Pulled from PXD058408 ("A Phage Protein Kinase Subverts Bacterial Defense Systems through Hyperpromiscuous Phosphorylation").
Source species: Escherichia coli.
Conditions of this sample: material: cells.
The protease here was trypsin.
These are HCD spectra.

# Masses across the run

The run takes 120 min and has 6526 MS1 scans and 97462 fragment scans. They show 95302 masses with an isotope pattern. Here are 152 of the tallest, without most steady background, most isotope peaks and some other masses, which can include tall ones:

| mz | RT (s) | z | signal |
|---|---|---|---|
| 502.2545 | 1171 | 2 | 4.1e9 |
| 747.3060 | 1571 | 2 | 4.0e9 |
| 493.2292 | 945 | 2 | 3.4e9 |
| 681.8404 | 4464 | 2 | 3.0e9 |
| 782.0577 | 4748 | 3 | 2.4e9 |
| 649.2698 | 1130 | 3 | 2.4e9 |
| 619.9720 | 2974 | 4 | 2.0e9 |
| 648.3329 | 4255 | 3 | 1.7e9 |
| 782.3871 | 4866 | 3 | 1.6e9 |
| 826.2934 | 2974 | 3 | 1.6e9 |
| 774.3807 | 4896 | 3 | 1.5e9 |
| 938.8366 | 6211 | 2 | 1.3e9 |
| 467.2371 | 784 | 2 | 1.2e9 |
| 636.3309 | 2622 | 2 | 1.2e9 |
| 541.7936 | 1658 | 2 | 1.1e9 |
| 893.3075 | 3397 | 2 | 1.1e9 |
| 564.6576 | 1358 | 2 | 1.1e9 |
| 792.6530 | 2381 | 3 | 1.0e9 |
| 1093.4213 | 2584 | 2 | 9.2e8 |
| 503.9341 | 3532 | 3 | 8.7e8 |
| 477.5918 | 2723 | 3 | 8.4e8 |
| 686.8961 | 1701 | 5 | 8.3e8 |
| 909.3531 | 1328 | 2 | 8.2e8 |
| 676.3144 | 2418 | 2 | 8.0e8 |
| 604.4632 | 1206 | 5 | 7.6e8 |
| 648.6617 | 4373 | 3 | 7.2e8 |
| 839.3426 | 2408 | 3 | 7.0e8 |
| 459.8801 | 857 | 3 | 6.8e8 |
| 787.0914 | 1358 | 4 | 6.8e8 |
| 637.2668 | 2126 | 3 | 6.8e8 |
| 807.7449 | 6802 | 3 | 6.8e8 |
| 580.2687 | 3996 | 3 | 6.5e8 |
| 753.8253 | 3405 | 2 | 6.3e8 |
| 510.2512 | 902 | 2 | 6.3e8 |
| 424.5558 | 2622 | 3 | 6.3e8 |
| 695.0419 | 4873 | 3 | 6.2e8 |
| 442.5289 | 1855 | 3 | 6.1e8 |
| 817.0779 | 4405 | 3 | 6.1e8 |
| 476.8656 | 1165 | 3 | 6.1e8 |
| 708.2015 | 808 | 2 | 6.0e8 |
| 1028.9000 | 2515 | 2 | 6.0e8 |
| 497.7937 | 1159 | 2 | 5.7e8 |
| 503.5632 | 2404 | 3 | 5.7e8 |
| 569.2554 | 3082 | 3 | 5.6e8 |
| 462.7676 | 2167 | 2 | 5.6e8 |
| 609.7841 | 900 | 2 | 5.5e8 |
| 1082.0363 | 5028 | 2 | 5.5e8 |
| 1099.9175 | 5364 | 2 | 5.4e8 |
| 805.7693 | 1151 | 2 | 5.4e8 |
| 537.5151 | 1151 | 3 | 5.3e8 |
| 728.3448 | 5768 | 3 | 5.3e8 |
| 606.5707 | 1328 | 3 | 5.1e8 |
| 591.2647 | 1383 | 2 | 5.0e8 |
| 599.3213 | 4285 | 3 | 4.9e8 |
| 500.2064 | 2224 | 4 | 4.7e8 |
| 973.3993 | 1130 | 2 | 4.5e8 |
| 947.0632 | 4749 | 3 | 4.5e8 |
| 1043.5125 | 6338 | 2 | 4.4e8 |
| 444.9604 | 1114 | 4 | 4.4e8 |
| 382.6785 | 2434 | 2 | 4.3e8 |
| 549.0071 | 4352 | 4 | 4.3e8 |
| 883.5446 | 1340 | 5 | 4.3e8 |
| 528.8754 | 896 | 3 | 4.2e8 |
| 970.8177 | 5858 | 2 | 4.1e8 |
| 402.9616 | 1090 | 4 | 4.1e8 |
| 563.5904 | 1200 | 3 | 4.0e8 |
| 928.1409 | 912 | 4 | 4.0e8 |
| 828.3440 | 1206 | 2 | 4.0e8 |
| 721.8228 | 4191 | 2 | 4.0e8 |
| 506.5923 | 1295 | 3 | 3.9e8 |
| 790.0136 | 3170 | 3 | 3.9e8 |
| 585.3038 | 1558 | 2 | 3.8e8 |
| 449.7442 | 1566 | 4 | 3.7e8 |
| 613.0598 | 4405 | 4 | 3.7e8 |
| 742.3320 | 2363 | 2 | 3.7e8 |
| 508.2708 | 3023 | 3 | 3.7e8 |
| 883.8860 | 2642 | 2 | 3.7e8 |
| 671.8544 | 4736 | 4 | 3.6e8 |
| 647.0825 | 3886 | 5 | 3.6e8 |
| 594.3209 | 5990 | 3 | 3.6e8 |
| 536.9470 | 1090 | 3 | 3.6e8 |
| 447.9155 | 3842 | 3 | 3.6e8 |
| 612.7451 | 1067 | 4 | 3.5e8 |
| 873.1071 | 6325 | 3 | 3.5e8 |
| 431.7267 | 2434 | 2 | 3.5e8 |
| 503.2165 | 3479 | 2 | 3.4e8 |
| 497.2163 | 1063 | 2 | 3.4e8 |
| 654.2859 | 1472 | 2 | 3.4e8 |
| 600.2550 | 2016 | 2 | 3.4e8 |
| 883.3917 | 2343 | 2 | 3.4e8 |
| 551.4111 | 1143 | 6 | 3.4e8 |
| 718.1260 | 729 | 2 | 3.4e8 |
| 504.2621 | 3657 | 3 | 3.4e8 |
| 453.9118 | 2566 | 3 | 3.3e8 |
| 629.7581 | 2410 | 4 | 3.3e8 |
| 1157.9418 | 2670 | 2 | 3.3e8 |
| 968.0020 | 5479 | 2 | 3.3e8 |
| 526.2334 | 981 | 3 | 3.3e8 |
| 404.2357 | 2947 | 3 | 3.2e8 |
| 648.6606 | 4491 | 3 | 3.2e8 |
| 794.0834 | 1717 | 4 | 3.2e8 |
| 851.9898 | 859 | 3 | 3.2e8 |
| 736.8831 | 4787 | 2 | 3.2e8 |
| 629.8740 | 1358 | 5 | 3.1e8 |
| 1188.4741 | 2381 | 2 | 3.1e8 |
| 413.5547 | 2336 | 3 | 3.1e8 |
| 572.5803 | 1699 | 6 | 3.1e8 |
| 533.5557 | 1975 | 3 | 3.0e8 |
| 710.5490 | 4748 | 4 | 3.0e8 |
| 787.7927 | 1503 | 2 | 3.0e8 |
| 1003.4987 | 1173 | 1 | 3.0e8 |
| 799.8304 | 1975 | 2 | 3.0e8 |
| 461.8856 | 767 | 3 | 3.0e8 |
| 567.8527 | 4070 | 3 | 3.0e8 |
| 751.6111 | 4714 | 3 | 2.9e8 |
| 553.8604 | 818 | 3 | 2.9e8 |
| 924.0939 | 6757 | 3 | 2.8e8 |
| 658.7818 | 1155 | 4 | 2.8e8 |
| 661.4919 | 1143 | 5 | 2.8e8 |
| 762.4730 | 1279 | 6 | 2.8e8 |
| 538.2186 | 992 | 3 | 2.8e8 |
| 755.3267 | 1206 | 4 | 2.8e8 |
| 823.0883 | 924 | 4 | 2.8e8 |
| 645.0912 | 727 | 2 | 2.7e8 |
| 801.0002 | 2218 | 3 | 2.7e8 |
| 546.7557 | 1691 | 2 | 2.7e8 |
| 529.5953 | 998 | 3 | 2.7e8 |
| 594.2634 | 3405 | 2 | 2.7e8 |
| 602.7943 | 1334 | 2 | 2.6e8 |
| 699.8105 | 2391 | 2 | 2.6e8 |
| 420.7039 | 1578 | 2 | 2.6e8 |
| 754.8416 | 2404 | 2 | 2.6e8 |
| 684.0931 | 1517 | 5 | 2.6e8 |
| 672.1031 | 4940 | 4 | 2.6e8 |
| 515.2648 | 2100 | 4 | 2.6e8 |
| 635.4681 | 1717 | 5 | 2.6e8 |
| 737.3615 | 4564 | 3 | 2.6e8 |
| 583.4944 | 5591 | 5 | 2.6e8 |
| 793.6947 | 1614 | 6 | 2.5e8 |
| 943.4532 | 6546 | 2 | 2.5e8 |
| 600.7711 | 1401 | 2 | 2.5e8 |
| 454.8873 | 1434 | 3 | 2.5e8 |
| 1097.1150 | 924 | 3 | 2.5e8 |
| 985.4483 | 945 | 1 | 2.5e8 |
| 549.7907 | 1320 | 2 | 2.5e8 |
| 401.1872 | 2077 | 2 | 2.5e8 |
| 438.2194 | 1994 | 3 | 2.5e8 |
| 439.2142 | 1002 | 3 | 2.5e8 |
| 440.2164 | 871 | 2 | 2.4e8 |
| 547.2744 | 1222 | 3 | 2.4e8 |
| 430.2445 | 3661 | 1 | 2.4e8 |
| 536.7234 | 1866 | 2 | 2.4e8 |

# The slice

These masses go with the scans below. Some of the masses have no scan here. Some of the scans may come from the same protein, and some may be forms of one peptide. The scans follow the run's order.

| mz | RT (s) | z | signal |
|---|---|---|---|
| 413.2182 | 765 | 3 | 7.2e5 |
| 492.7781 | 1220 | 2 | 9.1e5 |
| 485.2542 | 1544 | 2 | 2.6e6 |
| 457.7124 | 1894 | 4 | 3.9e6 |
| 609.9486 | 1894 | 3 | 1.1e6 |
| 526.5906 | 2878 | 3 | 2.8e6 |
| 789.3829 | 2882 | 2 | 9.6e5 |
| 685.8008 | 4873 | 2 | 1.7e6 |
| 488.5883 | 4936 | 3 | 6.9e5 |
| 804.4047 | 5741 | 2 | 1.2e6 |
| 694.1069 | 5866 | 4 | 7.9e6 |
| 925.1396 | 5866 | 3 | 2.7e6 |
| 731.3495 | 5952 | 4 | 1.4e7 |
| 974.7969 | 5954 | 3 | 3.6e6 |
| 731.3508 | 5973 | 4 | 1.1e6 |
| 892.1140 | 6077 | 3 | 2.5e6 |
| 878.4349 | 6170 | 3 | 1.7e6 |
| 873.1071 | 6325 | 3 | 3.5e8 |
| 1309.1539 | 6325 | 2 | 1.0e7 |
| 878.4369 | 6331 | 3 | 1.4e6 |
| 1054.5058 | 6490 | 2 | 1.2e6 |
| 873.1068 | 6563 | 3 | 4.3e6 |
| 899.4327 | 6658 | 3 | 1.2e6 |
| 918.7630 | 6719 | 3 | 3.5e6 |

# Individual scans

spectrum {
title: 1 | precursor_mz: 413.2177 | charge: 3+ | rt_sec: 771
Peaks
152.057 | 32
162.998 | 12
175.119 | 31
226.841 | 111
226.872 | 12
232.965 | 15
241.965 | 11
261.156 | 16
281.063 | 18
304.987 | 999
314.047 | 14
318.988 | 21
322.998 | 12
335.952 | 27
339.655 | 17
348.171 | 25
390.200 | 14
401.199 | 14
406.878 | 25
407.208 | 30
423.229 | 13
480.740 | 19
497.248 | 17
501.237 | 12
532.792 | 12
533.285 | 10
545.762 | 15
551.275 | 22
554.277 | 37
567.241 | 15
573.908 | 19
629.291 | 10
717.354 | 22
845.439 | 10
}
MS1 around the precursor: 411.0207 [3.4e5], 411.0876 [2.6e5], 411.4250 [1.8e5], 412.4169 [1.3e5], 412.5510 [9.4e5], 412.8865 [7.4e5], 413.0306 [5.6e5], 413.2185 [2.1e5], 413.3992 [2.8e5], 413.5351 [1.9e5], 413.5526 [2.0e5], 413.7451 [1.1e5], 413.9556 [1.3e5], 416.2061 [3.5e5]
Peptide call: KFDKAQQEGGK at M+2, probability 90%
Protein: PTS system fructose-specific EIIB'BC component (fruA, P20966)
Annotated peaks:
m/z 261.156: y3
m/z 390.200: y4
m/z 717.354: y7
m/z 845.439: y8
m/z 423.229: y8^2+
m/z 480.740: y9^2+
m/z 554.277: y10^2+
m/z 501.237: y5-NH3
m/z 629.291: y6-NH3
m/z 545.762: y10-NH3^2+
m/z 406.878: precursor-NH3^3+
m/z 407.208: precursor-NH3^3+ iso1

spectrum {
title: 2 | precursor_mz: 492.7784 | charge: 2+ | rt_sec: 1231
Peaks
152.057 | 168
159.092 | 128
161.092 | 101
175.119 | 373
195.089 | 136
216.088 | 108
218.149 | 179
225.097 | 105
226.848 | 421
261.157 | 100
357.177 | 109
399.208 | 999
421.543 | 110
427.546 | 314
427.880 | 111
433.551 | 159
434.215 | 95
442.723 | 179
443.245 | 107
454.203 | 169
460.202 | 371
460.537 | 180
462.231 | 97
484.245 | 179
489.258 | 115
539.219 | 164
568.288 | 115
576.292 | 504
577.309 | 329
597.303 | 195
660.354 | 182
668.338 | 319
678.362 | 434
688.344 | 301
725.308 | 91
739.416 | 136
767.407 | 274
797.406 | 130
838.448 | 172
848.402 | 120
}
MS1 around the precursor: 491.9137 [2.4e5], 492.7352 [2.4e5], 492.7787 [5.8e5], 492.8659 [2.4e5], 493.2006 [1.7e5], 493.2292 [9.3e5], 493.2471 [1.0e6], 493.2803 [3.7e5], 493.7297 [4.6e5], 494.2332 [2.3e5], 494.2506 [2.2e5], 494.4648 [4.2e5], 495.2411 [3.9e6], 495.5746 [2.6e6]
Peptide call: RPEVDAVAK, probability 90%
Protein: PTS system fructose-specific EIIB'BC component (fruA, P20966)
Annotated peaks:
m/z 218.149: y2
m/z 597.303: b5
m/z 668.338: b6
m/z 767.407: b7
m/z 838.448: b8
m/z 739.416: a7

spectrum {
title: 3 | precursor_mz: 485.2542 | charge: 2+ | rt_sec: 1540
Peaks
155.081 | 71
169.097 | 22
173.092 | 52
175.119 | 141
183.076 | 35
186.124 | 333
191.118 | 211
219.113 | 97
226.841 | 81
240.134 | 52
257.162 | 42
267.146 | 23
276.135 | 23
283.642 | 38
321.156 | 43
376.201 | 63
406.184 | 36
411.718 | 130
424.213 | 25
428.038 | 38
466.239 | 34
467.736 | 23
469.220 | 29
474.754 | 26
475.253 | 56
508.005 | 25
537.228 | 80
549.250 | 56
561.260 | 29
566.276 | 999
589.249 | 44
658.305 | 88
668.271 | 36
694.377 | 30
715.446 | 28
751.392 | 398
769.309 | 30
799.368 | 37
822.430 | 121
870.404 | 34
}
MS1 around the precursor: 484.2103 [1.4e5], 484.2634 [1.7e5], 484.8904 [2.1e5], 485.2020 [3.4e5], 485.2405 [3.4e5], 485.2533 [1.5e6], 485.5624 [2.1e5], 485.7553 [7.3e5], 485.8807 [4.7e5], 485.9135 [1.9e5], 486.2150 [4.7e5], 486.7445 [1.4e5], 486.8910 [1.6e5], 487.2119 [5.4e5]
Peptide call: FAGKPMYR, probability 99%
Protein: PTS system fructose-specific EIIB'BC component (fruA, P20966)
Annotated peaks:
m/z 175.119: y1
m/z 469.220: y3
m/z 566.276: y4
m/z 283.642: y4^2+
m/z 694.377: y5
m/z 751.392: y6
m/z 376.201: y6^2+
m/z 822.430: y7
m/z 411.718: y7^2+
m/z 219.113: b2
m/z 276.135: b3
m/z 321.156: y2-NH3
m/z 549.250: y4-NH3
m/z 191.118: a2
m/z 186.124: int GK
m/z 257.162: int AGK

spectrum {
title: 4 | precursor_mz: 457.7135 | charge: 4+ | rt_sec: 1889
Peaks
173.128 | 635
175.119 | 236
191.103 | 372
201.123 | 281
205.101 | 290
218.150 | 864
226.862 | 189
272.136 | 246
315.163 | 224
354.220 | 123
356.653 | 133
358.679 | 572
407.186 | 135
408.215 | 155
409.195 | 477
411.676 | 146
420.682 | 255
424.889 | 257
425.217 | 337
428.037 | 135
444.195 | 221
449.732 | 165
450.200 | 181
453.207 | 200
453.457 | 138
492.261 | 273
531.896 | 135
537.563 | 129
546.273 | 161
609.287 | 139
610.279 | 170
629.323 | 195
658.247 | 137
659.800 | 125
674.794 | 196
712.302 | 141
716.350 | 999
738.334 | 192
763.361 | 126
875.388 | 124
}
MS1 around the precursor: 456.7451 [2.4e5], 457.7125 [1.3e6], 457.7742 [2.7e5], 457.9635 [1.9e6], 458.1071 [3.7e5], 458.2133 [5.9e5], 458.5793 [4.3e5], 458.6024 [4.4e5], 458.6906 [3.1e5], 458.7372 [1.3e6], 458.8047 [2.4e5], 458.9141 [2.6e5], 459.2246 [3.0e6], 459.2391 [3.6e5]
Peptide call: RDHTSDQLHEEFDAK, probability 99%
Protein: Lysine--tRNA ligase, heat inducible (lysU, P0A8N6)
Annotated peaks:
m/z 218.150: y2
m/z 609.287: y5
m/z 738.334: y6
m/z 875.388: y7
m/z 659.800: y11^2+
m/z 272.136: b2
m/z 409.195: b3
m/z 205.101: b3^2+
m/z 712.302: b6
m/z 356.653: b6^2+
m/z 420.682: b7^2+
m/z 610.279: b10^2+
m/z 407.186: b10^3+
m/z 674.794: b11^2+
m/z 450.200: b11^3+
m/z 537.563: b13^3+
m/z 201.123: y2-NH3
m/z 315.163: y3-H2O
m/z 411.676: b7-H2O^2+
m/z 453.207: precursor-H2O^4+
m/z 453.457: precursor-NH3^4+

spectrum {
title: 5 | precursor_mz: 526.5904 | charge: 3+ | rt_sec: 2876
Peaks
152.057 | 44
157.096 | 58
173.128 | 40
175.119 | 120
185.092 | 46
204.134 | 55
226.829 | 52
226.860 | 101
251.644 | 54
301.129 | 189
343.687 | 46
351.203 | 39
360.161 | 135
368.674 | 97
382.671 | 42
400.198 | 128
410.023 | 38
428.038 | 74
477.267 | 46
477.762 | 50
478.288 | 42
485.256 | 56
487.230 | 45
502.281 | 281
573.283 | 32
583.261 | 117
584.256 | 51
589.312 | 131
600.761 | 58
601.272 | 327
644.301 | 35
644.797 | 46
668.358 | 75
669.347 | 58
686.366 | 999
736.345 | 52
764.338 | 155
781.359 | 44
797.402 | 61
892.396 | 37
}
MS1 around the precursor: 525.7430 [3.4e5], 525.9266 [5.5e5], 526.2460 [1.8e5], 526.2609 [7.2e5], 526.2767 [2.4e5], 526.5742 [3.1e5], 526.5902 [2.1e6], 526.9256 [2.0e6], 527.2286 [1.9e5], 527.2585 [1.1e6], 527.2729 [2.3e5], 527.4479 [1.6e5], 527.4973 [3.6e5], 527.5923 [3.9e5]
Peptide call: YHVSNYQPSPMVR, probability 99%
Protein: Uncharacterized protein YggE (yggE, P0ADS7)
Annotated peaks:
m/z 175.119: y1
m/z 502.281: y4
m/z 251.644: y4^2+
m/z 589.312: y5
m/z 686.366: y6
m/z 343.687: y6^2+
m/z 301.129: b2
m/z 400.198: b3
m/z 487.230: b4
m/z 601.272: b5
m/z 764.338: b6
m/z 382.671: b6^2+
m/z 892.396: b7
m/z 485.256: y4-NH3
m/z 668.358: y6-H2O
m/z 797.402: y7-NH3
m/z 583.261: b5-H2O
m/z 736.345: a6
m/z 157.096: int PS-CO
m/z 185.092: int PS

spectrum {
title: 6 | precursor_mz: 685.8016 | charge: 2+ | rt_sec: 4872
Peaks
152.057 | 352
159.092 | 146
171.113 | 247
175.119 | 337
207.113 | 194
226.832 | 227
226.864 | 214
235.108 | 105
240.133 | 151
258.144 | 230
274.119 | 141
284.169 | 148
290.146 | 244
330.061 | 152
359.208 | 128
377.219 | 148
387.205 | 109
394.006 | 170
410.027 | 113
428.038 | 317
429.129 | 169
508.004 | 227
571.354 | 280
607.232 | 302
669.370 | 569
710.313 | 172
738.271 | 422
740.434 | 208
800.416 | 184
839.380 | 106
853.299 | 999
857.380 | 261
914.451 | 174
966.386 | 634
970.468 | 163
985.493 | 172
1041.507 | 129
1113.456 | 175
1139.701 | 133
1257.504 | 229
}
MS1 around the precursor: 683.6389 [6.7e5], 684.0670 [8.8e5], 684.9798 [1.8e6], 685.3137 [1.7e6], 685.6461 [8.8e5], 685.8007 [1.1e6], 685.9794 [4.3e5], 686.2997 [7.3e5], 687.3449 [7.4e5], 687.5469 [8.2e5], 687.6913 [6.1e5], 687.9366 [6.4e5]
Peptide call: LGSFLDMSDDDR, probability 99%
Protein: Oxidoreductase UcpA (ucpA, Q8XBJ4)
Annotated peaks:
m/z 175.119: y1
m/z 290.146: y2
m/z 607.232: y5
m/z 738.271: y6
m/z 853.299: y7
m/z 966.386: y8
m/z 1113.456: y9
m/z 1257.504: y11
m/z 171.113: b2
m/z 258.144: b3
m/z 240.133: b3-H2O
m/z 387.205: b4-H2O
m/z 207.113: int SF-CO
m/z 235.108: int SF

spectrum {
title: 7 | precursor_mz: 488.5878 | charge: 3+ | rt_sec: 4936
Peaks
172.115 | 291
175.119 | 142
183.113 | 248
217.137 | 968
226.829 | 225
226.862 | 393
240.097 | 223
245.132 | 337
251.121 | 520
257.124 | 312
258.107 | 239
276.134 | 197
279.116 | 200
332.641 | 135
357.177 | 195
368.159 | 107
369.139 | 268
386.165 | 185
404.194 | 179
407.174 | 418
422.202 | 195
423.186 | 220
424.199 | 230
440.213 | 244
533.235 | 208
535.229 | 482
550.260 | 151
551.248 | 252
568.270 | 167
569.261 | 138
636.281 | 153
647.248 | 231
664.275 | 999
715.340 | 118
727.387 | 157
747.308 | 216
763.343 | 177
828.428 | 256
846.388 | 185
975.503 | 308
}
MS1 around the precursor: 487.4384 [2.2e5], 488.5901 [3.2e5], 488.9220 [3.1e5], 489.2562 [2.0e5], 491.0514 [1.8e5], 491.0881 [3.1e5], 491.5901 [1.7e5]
Peptide call: MIMLFTNSHTIR, probability 90%
Protein: Lysine--tRNA ligase, heat inducible (lysU, P0A8N6)
Annotated peaks:
m/z 175.119: y1
m/z 727.387: y6
m/z 828.428: y7
m/z 975.503: y8
m/z 245.132: b2
m/z 217.137: a2

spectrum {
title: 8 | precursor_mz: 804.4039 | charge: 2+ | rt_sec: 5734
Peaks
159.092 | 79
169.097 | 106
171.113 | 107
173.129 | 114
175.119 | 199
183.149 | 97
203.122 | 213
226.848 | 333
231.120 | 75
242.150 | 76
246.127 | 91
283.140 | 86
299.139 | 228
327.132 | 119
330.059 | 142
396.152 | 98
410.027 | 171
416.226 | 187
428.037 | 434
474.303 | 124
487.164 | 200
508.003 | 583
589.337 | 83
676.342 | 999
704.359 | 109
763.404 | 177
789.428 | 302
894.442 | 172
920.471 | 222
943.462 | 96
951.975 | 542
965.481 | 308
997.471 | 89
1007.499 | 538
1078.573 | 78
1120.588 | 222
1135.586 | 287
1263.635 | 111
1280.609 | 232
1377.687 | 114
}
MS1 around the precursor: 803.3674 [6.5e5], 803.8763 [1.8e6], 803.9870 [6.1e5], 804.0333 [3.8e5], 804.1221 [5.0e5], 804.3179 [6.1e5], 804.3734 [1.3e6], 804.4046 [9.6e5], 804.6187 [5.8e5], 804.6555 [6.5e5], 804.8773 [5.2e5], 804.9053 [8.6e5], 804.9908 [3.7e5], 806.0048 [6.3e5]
Peptide call: MVNGAGLAMGTMDIVK, probability 90%
Protein: Succinate--CoA ligase [ADP-forming] subunit beta (sucC, P0A838)
Annotated peaks:
m/z 763.404: y7
m/z 894.442: y8
m/z 965.481: y9
m/z 1078.573: y10
m/z 1135.586: y11
m/z 1263.635: y13
m/z 1377.687: y14
m/z 231.120: b2
m/z 203.122: a2

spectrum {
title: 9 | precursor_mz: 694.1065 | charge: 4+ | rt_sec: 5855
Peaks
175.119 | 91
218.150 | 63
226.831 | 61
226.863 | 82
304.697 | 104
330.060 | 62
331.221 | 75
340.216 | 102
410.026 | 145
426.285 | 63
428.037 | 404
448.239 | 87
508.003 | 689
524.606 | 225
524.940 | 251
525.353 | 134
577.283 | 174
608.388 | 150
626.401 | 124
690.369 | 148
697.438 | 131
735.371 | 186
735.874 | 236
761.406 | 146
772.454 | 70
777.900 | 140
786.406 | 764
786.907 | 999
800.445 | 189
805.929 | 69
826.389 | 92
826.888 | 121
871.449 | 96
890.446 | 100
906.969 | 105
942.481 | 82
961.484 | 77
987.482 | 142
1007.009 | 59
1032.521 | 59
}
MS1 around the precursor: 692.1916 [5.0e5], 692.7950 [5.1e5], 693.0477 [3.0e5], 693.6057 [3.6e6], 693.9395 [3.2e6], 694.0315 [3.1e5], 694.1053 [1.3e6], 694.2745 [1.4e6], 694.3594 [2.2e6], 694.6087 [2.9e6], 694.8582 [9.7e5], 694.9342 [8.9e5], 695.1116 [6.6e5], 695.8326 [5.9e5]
Peptide call: RVVAVTACPTGVAHTFMAAEAIETEAK, probability 99%
Protein: PTS system fructose-specific EIIB'BC component (fruA, P20966)
Annotated peaks:
m/z 218.150: y2
m/z 448.239: y4
m/z 577.283: y5
m/z 690.369: y6
m/z 761.406: y7
m/z 890.446: y8
m/z 961.484: y9
m/z 1032.521: y10
m/z 987.482: y19^2+
m/z 426.285: b4
m/z 525.353: b5
m/z 626.401: b6
m/z 697.438: b7
m/z 800.445: b8
m/z 805.929: b16^2+
m/z 871.449: b17^2+
m/z 906.969: b18^2+
m/z 942.481: b19^2+
m/z 1007.009: b20^2+
m/z 608.388: b6-H2O
m/z 304.697: b6-H2O^2+
m/z 340.216: b7-H2O^2+
m/z 772.454: a8

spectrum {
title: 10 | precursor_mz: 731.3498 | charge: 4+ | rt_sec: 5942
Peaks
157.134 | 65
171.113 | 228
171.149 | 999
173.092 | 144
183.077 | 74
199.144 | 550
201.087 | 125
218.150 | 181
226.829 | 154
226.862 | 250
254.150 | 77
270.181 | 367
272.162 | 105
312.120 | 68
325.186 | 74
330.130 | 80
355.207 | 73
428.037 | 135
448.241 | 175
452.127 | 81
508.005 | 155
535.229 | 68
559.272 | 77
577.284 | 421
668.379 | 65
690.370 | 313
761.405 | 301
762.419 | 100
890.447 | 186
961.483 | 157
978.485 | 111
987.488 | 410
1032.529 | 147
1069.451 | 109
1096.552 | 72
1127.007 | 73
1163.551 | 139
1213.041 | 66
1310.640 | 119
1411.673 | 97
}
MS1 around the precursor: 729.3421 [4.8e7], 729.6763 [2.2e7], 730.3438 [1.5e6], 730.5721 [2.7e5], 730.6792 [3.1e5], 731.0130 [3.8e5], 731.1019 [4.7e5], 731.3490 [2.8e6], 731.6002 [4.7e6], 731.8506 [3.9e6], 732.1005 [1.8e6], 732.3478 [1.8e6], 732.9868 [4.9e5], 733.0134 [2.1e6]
Compared with scan 9, the neutral mass is about 148.97 Da heavier. Recurring here: scan 9's y4, y5, y6, y7, y8, y9, y10 and y19^2+.
Peptide call: VVAVTAC[Glutathione]PTGVAHTFMAAEAIETEAK, probability 85%
Protein: PTS system fructose-specific EIIB'BC component (fruA, P20966)
Annotated peaks:
m/z 218.150: y2
m/z 448.241: y4
m/z 577.284: y5
m/z 690.370: y6
m/z 761.405: y7
m/z 890.447: y8
m/z 961.483: y9
m/z 1032.529: y10
m/z 1310.640: y12
m/z 1411.673: y13
m/z 987.488: y19^2+
m/z 199.144: b2
m/z 270.181: b3
m/z 559.272: y5-H2O
m/z 978.485: y19-H2O^2+
m/z 171.149: a2
m/z 171.113: int VA
m/z 173.092: int TA
m/z 183.077: int AE-H2O
m/z 201.087: int AE
m/z 254.150: int AVT-H2O
m/z 272.162: int AVT

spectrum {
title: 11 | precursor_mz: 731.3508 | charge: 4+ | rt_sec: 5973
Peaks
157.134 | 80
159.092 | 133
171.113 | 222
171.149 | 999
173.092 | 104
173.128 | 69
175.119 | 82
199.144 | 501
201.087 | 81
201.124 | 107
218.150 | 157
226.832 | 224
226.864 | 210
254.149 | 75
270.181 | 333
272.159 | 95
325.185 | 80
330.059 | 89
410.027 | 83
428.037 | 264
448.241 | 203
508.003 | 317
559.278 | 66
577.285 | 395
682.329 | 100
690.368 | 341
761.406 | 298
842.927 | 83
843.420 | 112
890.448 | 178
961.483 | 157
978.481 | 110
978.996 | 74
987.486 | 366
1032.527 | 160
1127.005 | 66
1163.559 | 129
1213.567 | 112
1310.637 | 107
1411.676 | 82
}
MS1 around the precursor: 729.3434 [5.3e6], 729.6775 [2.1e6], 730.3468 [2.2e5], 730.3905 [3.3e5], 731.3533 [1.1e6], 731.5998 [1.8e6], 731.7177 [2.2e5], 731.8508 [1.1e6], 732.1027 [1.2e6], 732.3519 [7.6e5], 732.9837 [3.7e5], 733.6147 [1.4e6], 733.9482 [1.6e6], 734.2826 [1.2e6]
The same precursor as scan 10. Recurring here: scan 10's y6, y7, y8, y9, y10, y12, y13 and y19^2+.
Peptide call: VVAVTAC[Glutathione]PTGVAHTFMAAEAIETEAK, probability 85%
Protein: PTS system fructose-specific EIIB'BC component (fruA, P20966)
Annotated peaks:
m/z 218.150: y2
m/z 448.241: y4
m/z 577.285: y5
m/z 690.368: y6
m/z 761.406: y7
m/z 890.448: y8
m/z 961.483: y9
m/z 1032.527: y10
m/z 1163.559: y11
m/z 1310.637: y12
m/z 1411.676: y13
m/z 987.486: y19^2+
m/z 199.144: b2
m/z 270.181: b3
m/z 201.124: y2-NH3
m/z 559.278: y5-H2O
m/z 978.481: y19-H2O^2+
m/z 171.149: a2
m/z 171.113: int VA
m/z 173.092: int TA
m/z 201.087: int AE
m/z 254.149: int AVT-H2O
m/z 272.159: int AVT

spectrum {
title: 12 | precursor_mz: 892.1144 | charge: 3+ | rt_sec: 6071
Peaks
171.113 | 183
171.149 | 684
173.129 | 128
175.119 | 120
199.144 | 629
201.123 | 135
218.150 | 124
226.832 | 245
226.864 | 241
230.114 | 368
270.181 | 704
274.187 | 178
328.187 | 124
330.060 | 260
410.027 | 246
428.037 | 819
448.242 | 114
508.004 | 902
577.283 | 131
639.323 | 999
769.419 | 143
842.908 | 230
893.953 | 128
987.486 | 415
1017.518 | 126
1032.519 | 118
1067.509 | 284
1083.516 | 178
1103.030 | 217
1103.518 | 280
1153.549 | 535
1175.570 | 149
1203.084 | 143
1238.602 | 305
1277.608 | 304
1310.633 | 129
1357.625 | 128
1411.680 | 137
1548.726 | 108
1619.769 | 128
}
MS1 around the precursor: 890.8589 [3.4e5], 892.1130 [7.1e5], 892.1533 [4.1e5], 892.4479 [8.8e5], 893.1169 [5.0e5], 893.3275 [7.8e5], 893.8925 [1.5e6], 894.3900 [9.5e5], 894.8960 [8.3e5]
Compared with scan 9, this peptide measures about 99.08 Da lighter. Recurring here: that scan's y2, y4, y5, y10 and y19^2+.
Peptide call: VVAVTAC[Carbamidomethyl]PTGVAHTFMAAEAIETEAK, probability 99%
Protein: PTS system fructose-specific EIIB'BC component (fruA, P20966)
Annotated peaks:
m/z 218.150: y2
m/z 448.242: y4
m/z 577.283: y5
m/z 1032.519: y10
m/z 1310.633: y12
m/z 1411.680: y13
m/z 1548.726: y14
m/z 1619.769: y15
m/z 987.486: y19^2+
m/z 1067.509: y20^2+
m/z 1103.030: y21^2+
m/z 1153.549: y22^2+
m/z 1203.084: y23^2+
m/z 1238.602: y24^2+
m/z 199.144: b2
m/z 270.181: b3
m/z 201.123: y2-NH3
m/z 171.149: a2
m/z 171.113: int VA

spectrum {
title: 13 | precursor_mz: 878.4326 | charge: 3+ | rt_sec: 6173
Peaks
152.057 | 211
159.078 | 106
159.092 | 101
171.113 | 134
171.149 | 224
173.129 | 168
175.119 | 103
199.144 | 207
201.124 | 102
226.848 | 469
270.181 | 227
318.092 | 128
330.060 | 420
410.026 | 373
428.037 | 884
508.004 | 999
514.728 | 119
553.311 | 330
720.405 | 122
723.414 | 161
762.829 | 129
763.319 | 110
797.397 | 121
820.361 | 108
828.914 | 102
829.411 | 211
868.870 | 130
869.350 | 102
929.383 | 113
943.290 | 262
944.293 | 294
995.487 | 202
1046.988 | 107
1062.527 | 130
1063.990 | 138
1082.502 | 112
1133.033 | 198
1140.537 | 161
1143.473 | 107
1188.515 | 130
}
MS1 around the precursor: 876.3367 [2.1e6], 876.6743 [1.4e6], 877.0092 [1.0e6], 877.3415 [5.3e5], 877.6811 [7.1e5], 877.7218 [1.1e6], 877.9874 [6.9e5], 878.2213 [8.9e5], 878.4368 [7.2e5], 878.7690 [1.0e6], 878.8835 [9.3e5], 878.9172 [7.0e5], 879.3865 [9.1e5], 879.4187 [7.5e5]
Against scan 12, this peptide measures about 41.05 Da lighter. Recurring here: scan 12's b2 and b3. Shifted by that mass, divided by the ion's charge: scan 12's y20^2+ to 1046.988, y21^2+ to 1082.502, y22^2+ to 1133.033.
Peptide call: VVAVTACPTGVAHTFM[Oxidation]AAEAIETEAK, probability 60%
Protein: PTS system fructose-specific EIIB'BC component (fruA, P20966), if the peptide is right
Annotated peaks:
m/z 995.487: y19^2+
m/z 1046.988: y20^2+
m/z 1082.502: y21^2+
m/z 1133.033: y22^2+
m/z 199.144: b2
m/z 270.181: b3
m/z 201.124: y2-NH3
m/z 171.149: a2

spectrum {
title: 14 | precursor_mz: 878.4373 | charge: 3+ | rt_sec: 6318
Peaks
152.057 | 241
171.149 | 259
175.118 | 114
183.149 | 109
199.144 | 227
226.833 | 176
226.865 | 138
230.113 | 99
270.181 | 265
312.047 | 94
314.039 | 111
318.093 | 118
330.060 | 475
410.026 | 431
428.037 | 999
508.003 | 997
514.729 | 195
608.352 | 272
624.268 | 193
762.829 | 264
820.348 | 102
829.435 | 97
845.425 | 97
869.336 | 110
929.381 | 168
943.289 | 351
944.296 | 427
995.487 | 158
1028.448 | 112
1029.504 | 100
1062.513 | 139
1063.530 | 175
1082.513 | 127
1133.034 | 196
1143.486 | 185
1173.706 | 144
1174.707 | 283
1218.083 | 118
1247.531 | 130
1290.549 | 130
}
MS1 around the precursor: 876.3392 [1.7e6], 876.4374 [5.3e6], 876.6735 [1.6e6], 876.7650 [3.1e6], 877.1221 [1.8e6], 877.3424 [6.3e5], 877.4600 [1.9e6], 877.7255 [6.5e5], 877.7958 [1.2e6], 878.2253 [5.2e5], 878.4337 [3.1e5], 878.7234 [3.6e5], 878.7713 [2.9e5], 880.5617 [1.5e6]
Relative to scan 12, the neutral mass is about 41.03 Da lighter. Recurring here: scan 12's b2 and b3. Shifted by that mass, divided by the ion's charge: that scan's y21^2+ to 1082.513, y22^2+ to 1133.034, y24^2+ to 1218.083.
Peptide call: VVAVTACPTGVAHTFM[Oxidation]AAEAIETEAK, probability 60%
Protein: PTS system fructose-specific EIIB'BC component (fruA, P20966), if the peptide is right
Annotated peaks:
m/z 995.487: y19^2+
m/z 1082.513: y21^2+
m/z 1133.034: y22^2+
m/z 1218.083: y24^2+
m/z 199.144: b2
m/z 270.181: b3
m/z 171.149: a2

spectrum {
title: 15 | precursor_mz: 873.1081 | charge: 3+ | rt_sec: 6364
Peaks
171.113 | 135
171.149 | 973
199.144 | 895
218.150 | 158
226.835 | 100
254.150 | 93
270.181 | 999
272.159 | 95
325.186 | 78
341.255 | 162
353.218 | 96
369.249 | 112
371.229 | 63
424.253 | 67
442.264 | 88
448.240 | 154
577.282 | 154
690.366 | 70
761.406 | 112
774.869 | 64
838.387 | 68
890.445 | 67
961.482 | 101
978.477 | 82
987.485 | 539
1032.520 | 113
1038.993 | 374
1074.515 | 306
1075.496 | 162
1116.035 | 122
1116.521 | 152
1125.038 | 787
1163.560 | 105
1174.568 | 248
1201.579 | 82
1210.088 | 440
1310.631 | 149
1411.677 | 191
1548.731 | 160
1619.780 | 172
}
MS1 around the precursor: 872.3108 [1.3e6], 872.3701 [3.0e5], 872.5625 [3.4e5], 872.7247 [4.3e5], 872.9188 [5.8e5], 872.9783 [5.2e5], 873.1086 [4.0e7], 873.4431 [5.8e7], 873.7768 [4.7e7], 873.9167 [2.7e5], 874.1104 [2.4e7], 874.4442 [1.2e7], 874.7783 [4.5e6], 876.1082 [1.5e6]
Compared with scan 12, the neutral mass is about 57.02 Da lighter. The peaks in common include that scan's y4, y5, y10, y12, y13, y14, y15 and y19^2+. Moved by the same mass, divided by the ion's charge: scan 12's y20^2+ to 1038.993, y21^2+ to 1074.515, y22^2+ to 1125.038, y23^2+ to 1174.568, y24^2+ to 1210.088.
Peptide call: VVAVTACPTGVAHTFMAAEAIETEAK, probability 99%
Protein: PTS system fructose-specific EIIB'BC component (fruA, P20966)
Annotated peaks:
m/z 218.150: y2
m/z 448.240: y4
m/z 577.282: y5
m/z 690.366: y6
m/z 761.406: y7
m/z 890.445: y8
m/z 961.482: y9
m/z 1032.520: y10
m/z 1163.560: y11
m/z 1310.631: y12
m/z 1411.677: y13
m/z 1548.731: y14
m/z 774.869: y14^2+
m/z 1619.780: y15
m/z 987.485: y19^2+
m/z 1038.993: y20^2+
m/z 1074.515: y21^2+
m/z 1125.038: y22^2+
m/z 1174.568: y23^2+
m/z 1210.088: y24^2+
m/z 199.144: b2
m/z 270.181: b3
m/z 369.249: b4
m/z 978.477: y19-H2O^2+
m/z 1116.035: y22-H2O^2+
m/z 1116.521: y22-NH3^2+
m/z 1201.579: y24-NH3^2+
m/z 171.149: a2
m/z 341.255: a4
m/z 171.113: int VA
m/z 254.150: int AVT-H2O
m/z 272.159: int AVT
m/z 371.229: int VAVT

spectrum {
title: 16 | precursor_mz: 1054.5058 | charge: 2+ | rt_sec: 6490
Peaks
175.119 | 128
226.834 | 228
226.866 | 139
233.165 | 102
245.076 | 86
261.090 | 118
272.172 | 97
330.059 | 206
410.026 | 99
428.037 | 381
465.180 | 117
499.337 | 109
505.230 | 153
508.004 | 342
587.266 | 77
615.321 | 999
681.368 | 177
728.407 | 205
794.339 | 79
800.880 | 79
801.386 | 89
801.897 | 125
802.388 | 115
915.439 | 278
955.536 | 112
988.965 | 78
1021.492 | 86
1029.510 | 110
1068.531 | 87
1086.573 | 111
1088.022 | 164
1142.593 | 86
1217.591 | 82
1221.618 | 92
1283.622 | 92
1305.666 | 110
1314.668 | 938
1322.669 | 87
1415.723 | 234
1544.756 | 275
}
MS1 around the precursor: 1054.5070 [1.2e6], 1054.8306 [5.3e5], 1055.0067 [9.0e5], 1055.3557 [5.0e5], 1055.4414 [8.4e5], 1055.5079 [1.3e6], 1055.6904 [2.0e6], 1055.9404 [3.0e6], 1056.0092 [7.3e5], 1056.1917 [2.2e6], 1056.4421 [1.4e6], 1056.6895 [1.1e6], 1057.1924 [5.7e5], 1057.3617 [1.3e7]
Peptide call: GFMEVETPMMQVIPGGASAR, probability 99%
Protein: Lysine--tRNA ligase, heat inducible (lysU, P0A8N6)
Annotated peaks:
m/z 175.119: y1
m/z 615.321: y7
m/z 728.407: y8
m/z 955.536: y10
m/z 1086.573: y11
m/z 1314.668: y13
m/z 1415.723: y14
m/z 1544.756: y15
m/z 465.180: b4
m/z 794.339: b7
m/z 261.090: int ME
m/z 587.266: int PMMQV

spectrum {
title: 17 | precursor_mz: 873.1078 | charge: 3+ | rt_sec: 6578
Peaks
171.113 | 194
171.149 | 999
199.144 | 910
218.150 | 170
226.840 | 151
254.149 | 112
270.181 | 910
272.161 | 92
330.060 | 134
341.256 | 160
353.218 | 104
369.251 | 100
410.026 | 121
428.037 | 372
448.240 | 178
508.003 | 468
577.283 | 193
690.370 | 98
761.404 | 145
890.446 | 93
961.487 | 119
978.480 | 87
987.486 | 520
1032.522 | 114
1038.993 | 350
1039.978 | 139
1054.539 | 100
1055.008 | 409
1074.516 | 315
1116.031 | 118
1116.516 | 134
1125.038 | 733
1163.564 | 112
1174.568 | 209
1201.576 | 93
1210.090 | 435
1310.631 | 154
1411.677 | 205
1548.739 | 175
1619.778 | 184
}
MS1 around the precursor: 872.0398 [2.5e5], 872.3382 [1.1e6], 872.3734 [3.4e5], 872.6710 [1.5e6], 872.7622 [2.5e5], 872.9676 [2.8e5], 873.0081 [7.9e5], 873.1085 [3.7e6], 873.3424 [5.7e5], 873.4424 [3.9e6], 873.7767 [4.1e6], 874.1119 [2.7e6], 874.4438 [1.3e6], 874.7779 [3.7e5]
Same precursor as scan 15, but 4 min later. Shared peaks include scan 15's y14, y15, y19^2+, y20^2+, y21^2+, y22^2+, y23^2+ and y24^2+.
Peptide call: VVAVTACPTGVAHTFMAAEAIETEAK, probability 99%
Protein: PTS system fructose-specific EIIB'BC component (fruA, P20966)
Annotated peaks:
m/z 218.150: y2
m/z 448.240: y4
m/z 577.283: y5
m/z 690.370: y6
m/z 761.404: y7
m/z 890.446: y8
m/z 961.487: y9
m/z 1032.522: y10
m/z 1163.564: y11
m/z 1310.631: y12
m/z 1411.677: y13
m/z 1548.739: y14
m/z 1619.778: y15
m/z 987.486: y19^2+
m/z 1038.993: y20^2+
m/z 1074.516: y21^2+
m/z 1125.038: y22^2+
m/z 1174.568: y23^2+
m/z 1210.090: y24^2+
m/z 199.144: b2
m/z 270.181: b3
m/z 369.251: b4
m/z 978.480: y19-H2O^2+
m/z 1116.031: y22-H2O^2+
m/z 1116.516: y22-NH3^2+
m/z 1201.576: y24-NH3^2+
m/z 171.149: a2
m/z 341.256: a4
m/z 171.113: int VA
m/z 254.149: int AVT-H2O
m/z 272.161: int AVT

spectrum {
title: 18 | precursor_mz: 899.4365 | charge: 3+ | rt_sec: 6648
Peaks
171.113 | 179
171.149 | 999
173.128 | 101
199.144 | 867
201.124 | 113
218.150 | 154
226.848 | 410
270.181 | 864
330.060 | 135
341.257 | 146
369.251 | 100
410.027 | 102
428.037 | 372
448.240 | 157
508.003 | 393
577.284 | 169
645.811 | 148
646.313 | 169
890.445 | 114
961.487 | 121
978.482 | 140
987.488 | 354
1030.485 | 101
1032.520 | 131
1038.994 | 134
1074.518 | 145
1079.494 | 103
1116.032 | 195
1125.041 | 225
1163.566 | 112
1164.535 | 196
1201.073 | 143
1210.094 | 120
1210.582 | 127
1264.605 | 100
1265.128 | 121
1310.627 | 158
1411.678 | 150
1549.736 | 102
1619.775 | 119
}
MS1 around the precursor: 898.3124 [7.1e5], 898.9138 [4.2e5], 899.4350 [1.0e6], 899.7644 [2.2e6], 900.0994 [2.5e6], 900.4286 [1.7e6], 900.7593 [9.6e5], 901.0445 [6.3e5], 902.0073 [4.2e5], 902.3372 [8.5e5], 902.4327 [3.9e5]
Peptide call: unknown

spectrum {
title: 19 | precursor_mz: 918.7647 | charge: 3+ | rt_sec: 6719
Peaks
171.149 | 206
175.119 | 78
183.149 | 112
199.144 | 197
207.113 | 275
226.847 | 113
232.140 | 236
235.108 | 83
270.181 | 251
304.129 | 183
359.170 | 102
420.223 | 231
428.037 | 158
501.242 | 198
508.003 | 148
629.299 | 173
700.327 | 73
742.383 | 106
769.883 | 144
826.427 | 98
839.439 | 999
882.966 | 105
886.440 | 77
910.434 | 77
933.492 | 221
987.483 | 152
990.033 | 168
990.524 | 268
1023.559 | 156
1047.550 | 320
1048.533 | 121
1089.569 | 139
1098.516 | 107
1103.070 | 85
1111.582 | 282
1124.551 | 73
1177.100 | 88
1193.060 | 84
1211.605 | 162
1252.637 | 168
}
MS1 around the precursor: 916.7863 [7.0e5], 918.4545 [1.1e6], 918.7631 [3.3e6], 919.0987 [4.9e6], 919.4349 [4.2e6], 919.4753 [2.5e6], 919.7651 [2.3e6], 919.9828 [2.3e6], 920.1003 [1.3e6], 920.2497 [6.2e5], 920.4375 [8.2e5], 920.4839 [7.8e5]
Peptide call: VVAVT[Phospho]AC[Carbamidomethyl]PTGVAHTFMAAEAIETEAK, probability 30% or VVAVTAC[Carbamidomethyl]PTGVAHTFMAAEAIET[Phospho]EAK, probability 25%
Protein: PTS system fructose-specific EIIB'BC component (fruA, P20966), if the peptide is right
Annotated peaks (top candidate):
m/z 987.483: y19^2+
m/z 199.144: b2
m/z 270.181: b3
m/z 171.149: a2

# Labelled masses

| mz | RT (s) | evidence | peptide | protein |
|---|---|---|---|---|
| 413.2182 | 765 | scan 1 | KFDKAQQEGGK at M+2 | fruA |
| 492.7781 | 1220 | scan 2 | RPEVDAVAK | fruA |
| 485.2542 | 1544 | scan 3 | FAGKPMYR | fruA |
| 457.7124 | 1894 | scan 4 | RDHTSDQLHEEFDAK | lysU |
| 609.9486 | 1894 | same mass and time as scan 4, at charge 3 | RDHTSDQLHEEFDAK | lysU |
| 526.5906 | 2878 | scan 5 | YHVSNYQPSPMVR | yggE |
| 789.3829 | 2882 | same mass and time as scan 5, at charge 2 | YHVSNYQPSPMVR | yggE |
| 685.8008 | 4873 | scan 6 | LGSFLDMSDDDR | ucpA |
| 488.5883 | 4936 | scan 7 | MIMLFTNSHTIR | lysU |
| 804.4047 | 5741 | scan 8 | MVNGAGLAMGTMDIVK | sucC |
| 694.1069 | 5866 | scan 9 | RVVAVTACPTGVAHTFMAAEAIETEAK | fruA |
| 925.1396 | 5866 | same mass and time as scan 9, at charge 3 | RVVAVTACPTGVAHTFMAAEAIETEAK | fruA |
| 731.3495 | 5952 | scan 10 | VVAVTAC[Glutathione]PTGVAHTFMAAEAIETEAK | fruA |
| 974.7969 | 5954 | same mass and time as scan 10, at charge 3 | VVAVTAC[Glutathione]PTGVAHTFMAAEAIETEAK | fruA |
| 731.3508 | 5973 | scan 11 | VVAVTAC[Glutathione]PTGVAHTFMAAEAIETEAK | fruA |
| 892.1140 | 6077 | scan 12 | VVAVTAC[Carbamidomethyl]PTGVAHTFMAAEAIETEAK | fruA |
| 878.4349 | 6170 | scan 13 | VVAVTACPTGVAHTFM[Oxidation]AAEAIETEAK (uncertain) | fruA, if the peptide is right |
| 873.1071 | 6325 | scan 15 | VVAVTACPTGVAHTFMAAEAIETEAK | fruA |
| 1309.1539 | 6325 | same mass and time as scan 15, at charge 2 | VVAVTACPTGVAHTFMAAEAIETEAK | fruA |
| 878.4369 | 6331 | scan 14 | VVAVTACPTGVAHTFM[Oxidation]AAEAIETEAK (uncertain) | fruA, if the peptide is right |
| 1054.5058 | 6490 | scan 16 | GFMEVETPMMQVIPGGASAR | lysU |
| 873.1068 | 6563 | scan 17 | VVAVTACPTGVAHTFMAAEAIETEAK | fruA |
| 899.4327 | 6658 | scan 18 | not assigned | - |
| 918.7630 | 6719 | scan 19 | VVAVT[Phospho]AC[Carbamidomethyl]PTGVAHTFMAAEAIETEAK (only a guess) | fruA, if the peptide is right |

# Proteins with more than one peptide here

- Scans 1, 2, 3, 9, 10, 11, 12, 15 and 17: 5 peptides of PTS system fructose-specific EIIB'BC component (fruA, P20966). These scans cover residues 105-131, 175-182, 454-464 and 553-561 of its 563 residues. Scans 13, 14 and 19 may belong here too.
- Scans 4, 7 and 16: 3 peptides of Lysine--tRNA ligase, heat inducible (lysU, P0A8N6). These scans cover residues 42-56, 202-221 and 482-493 of its 505 residues.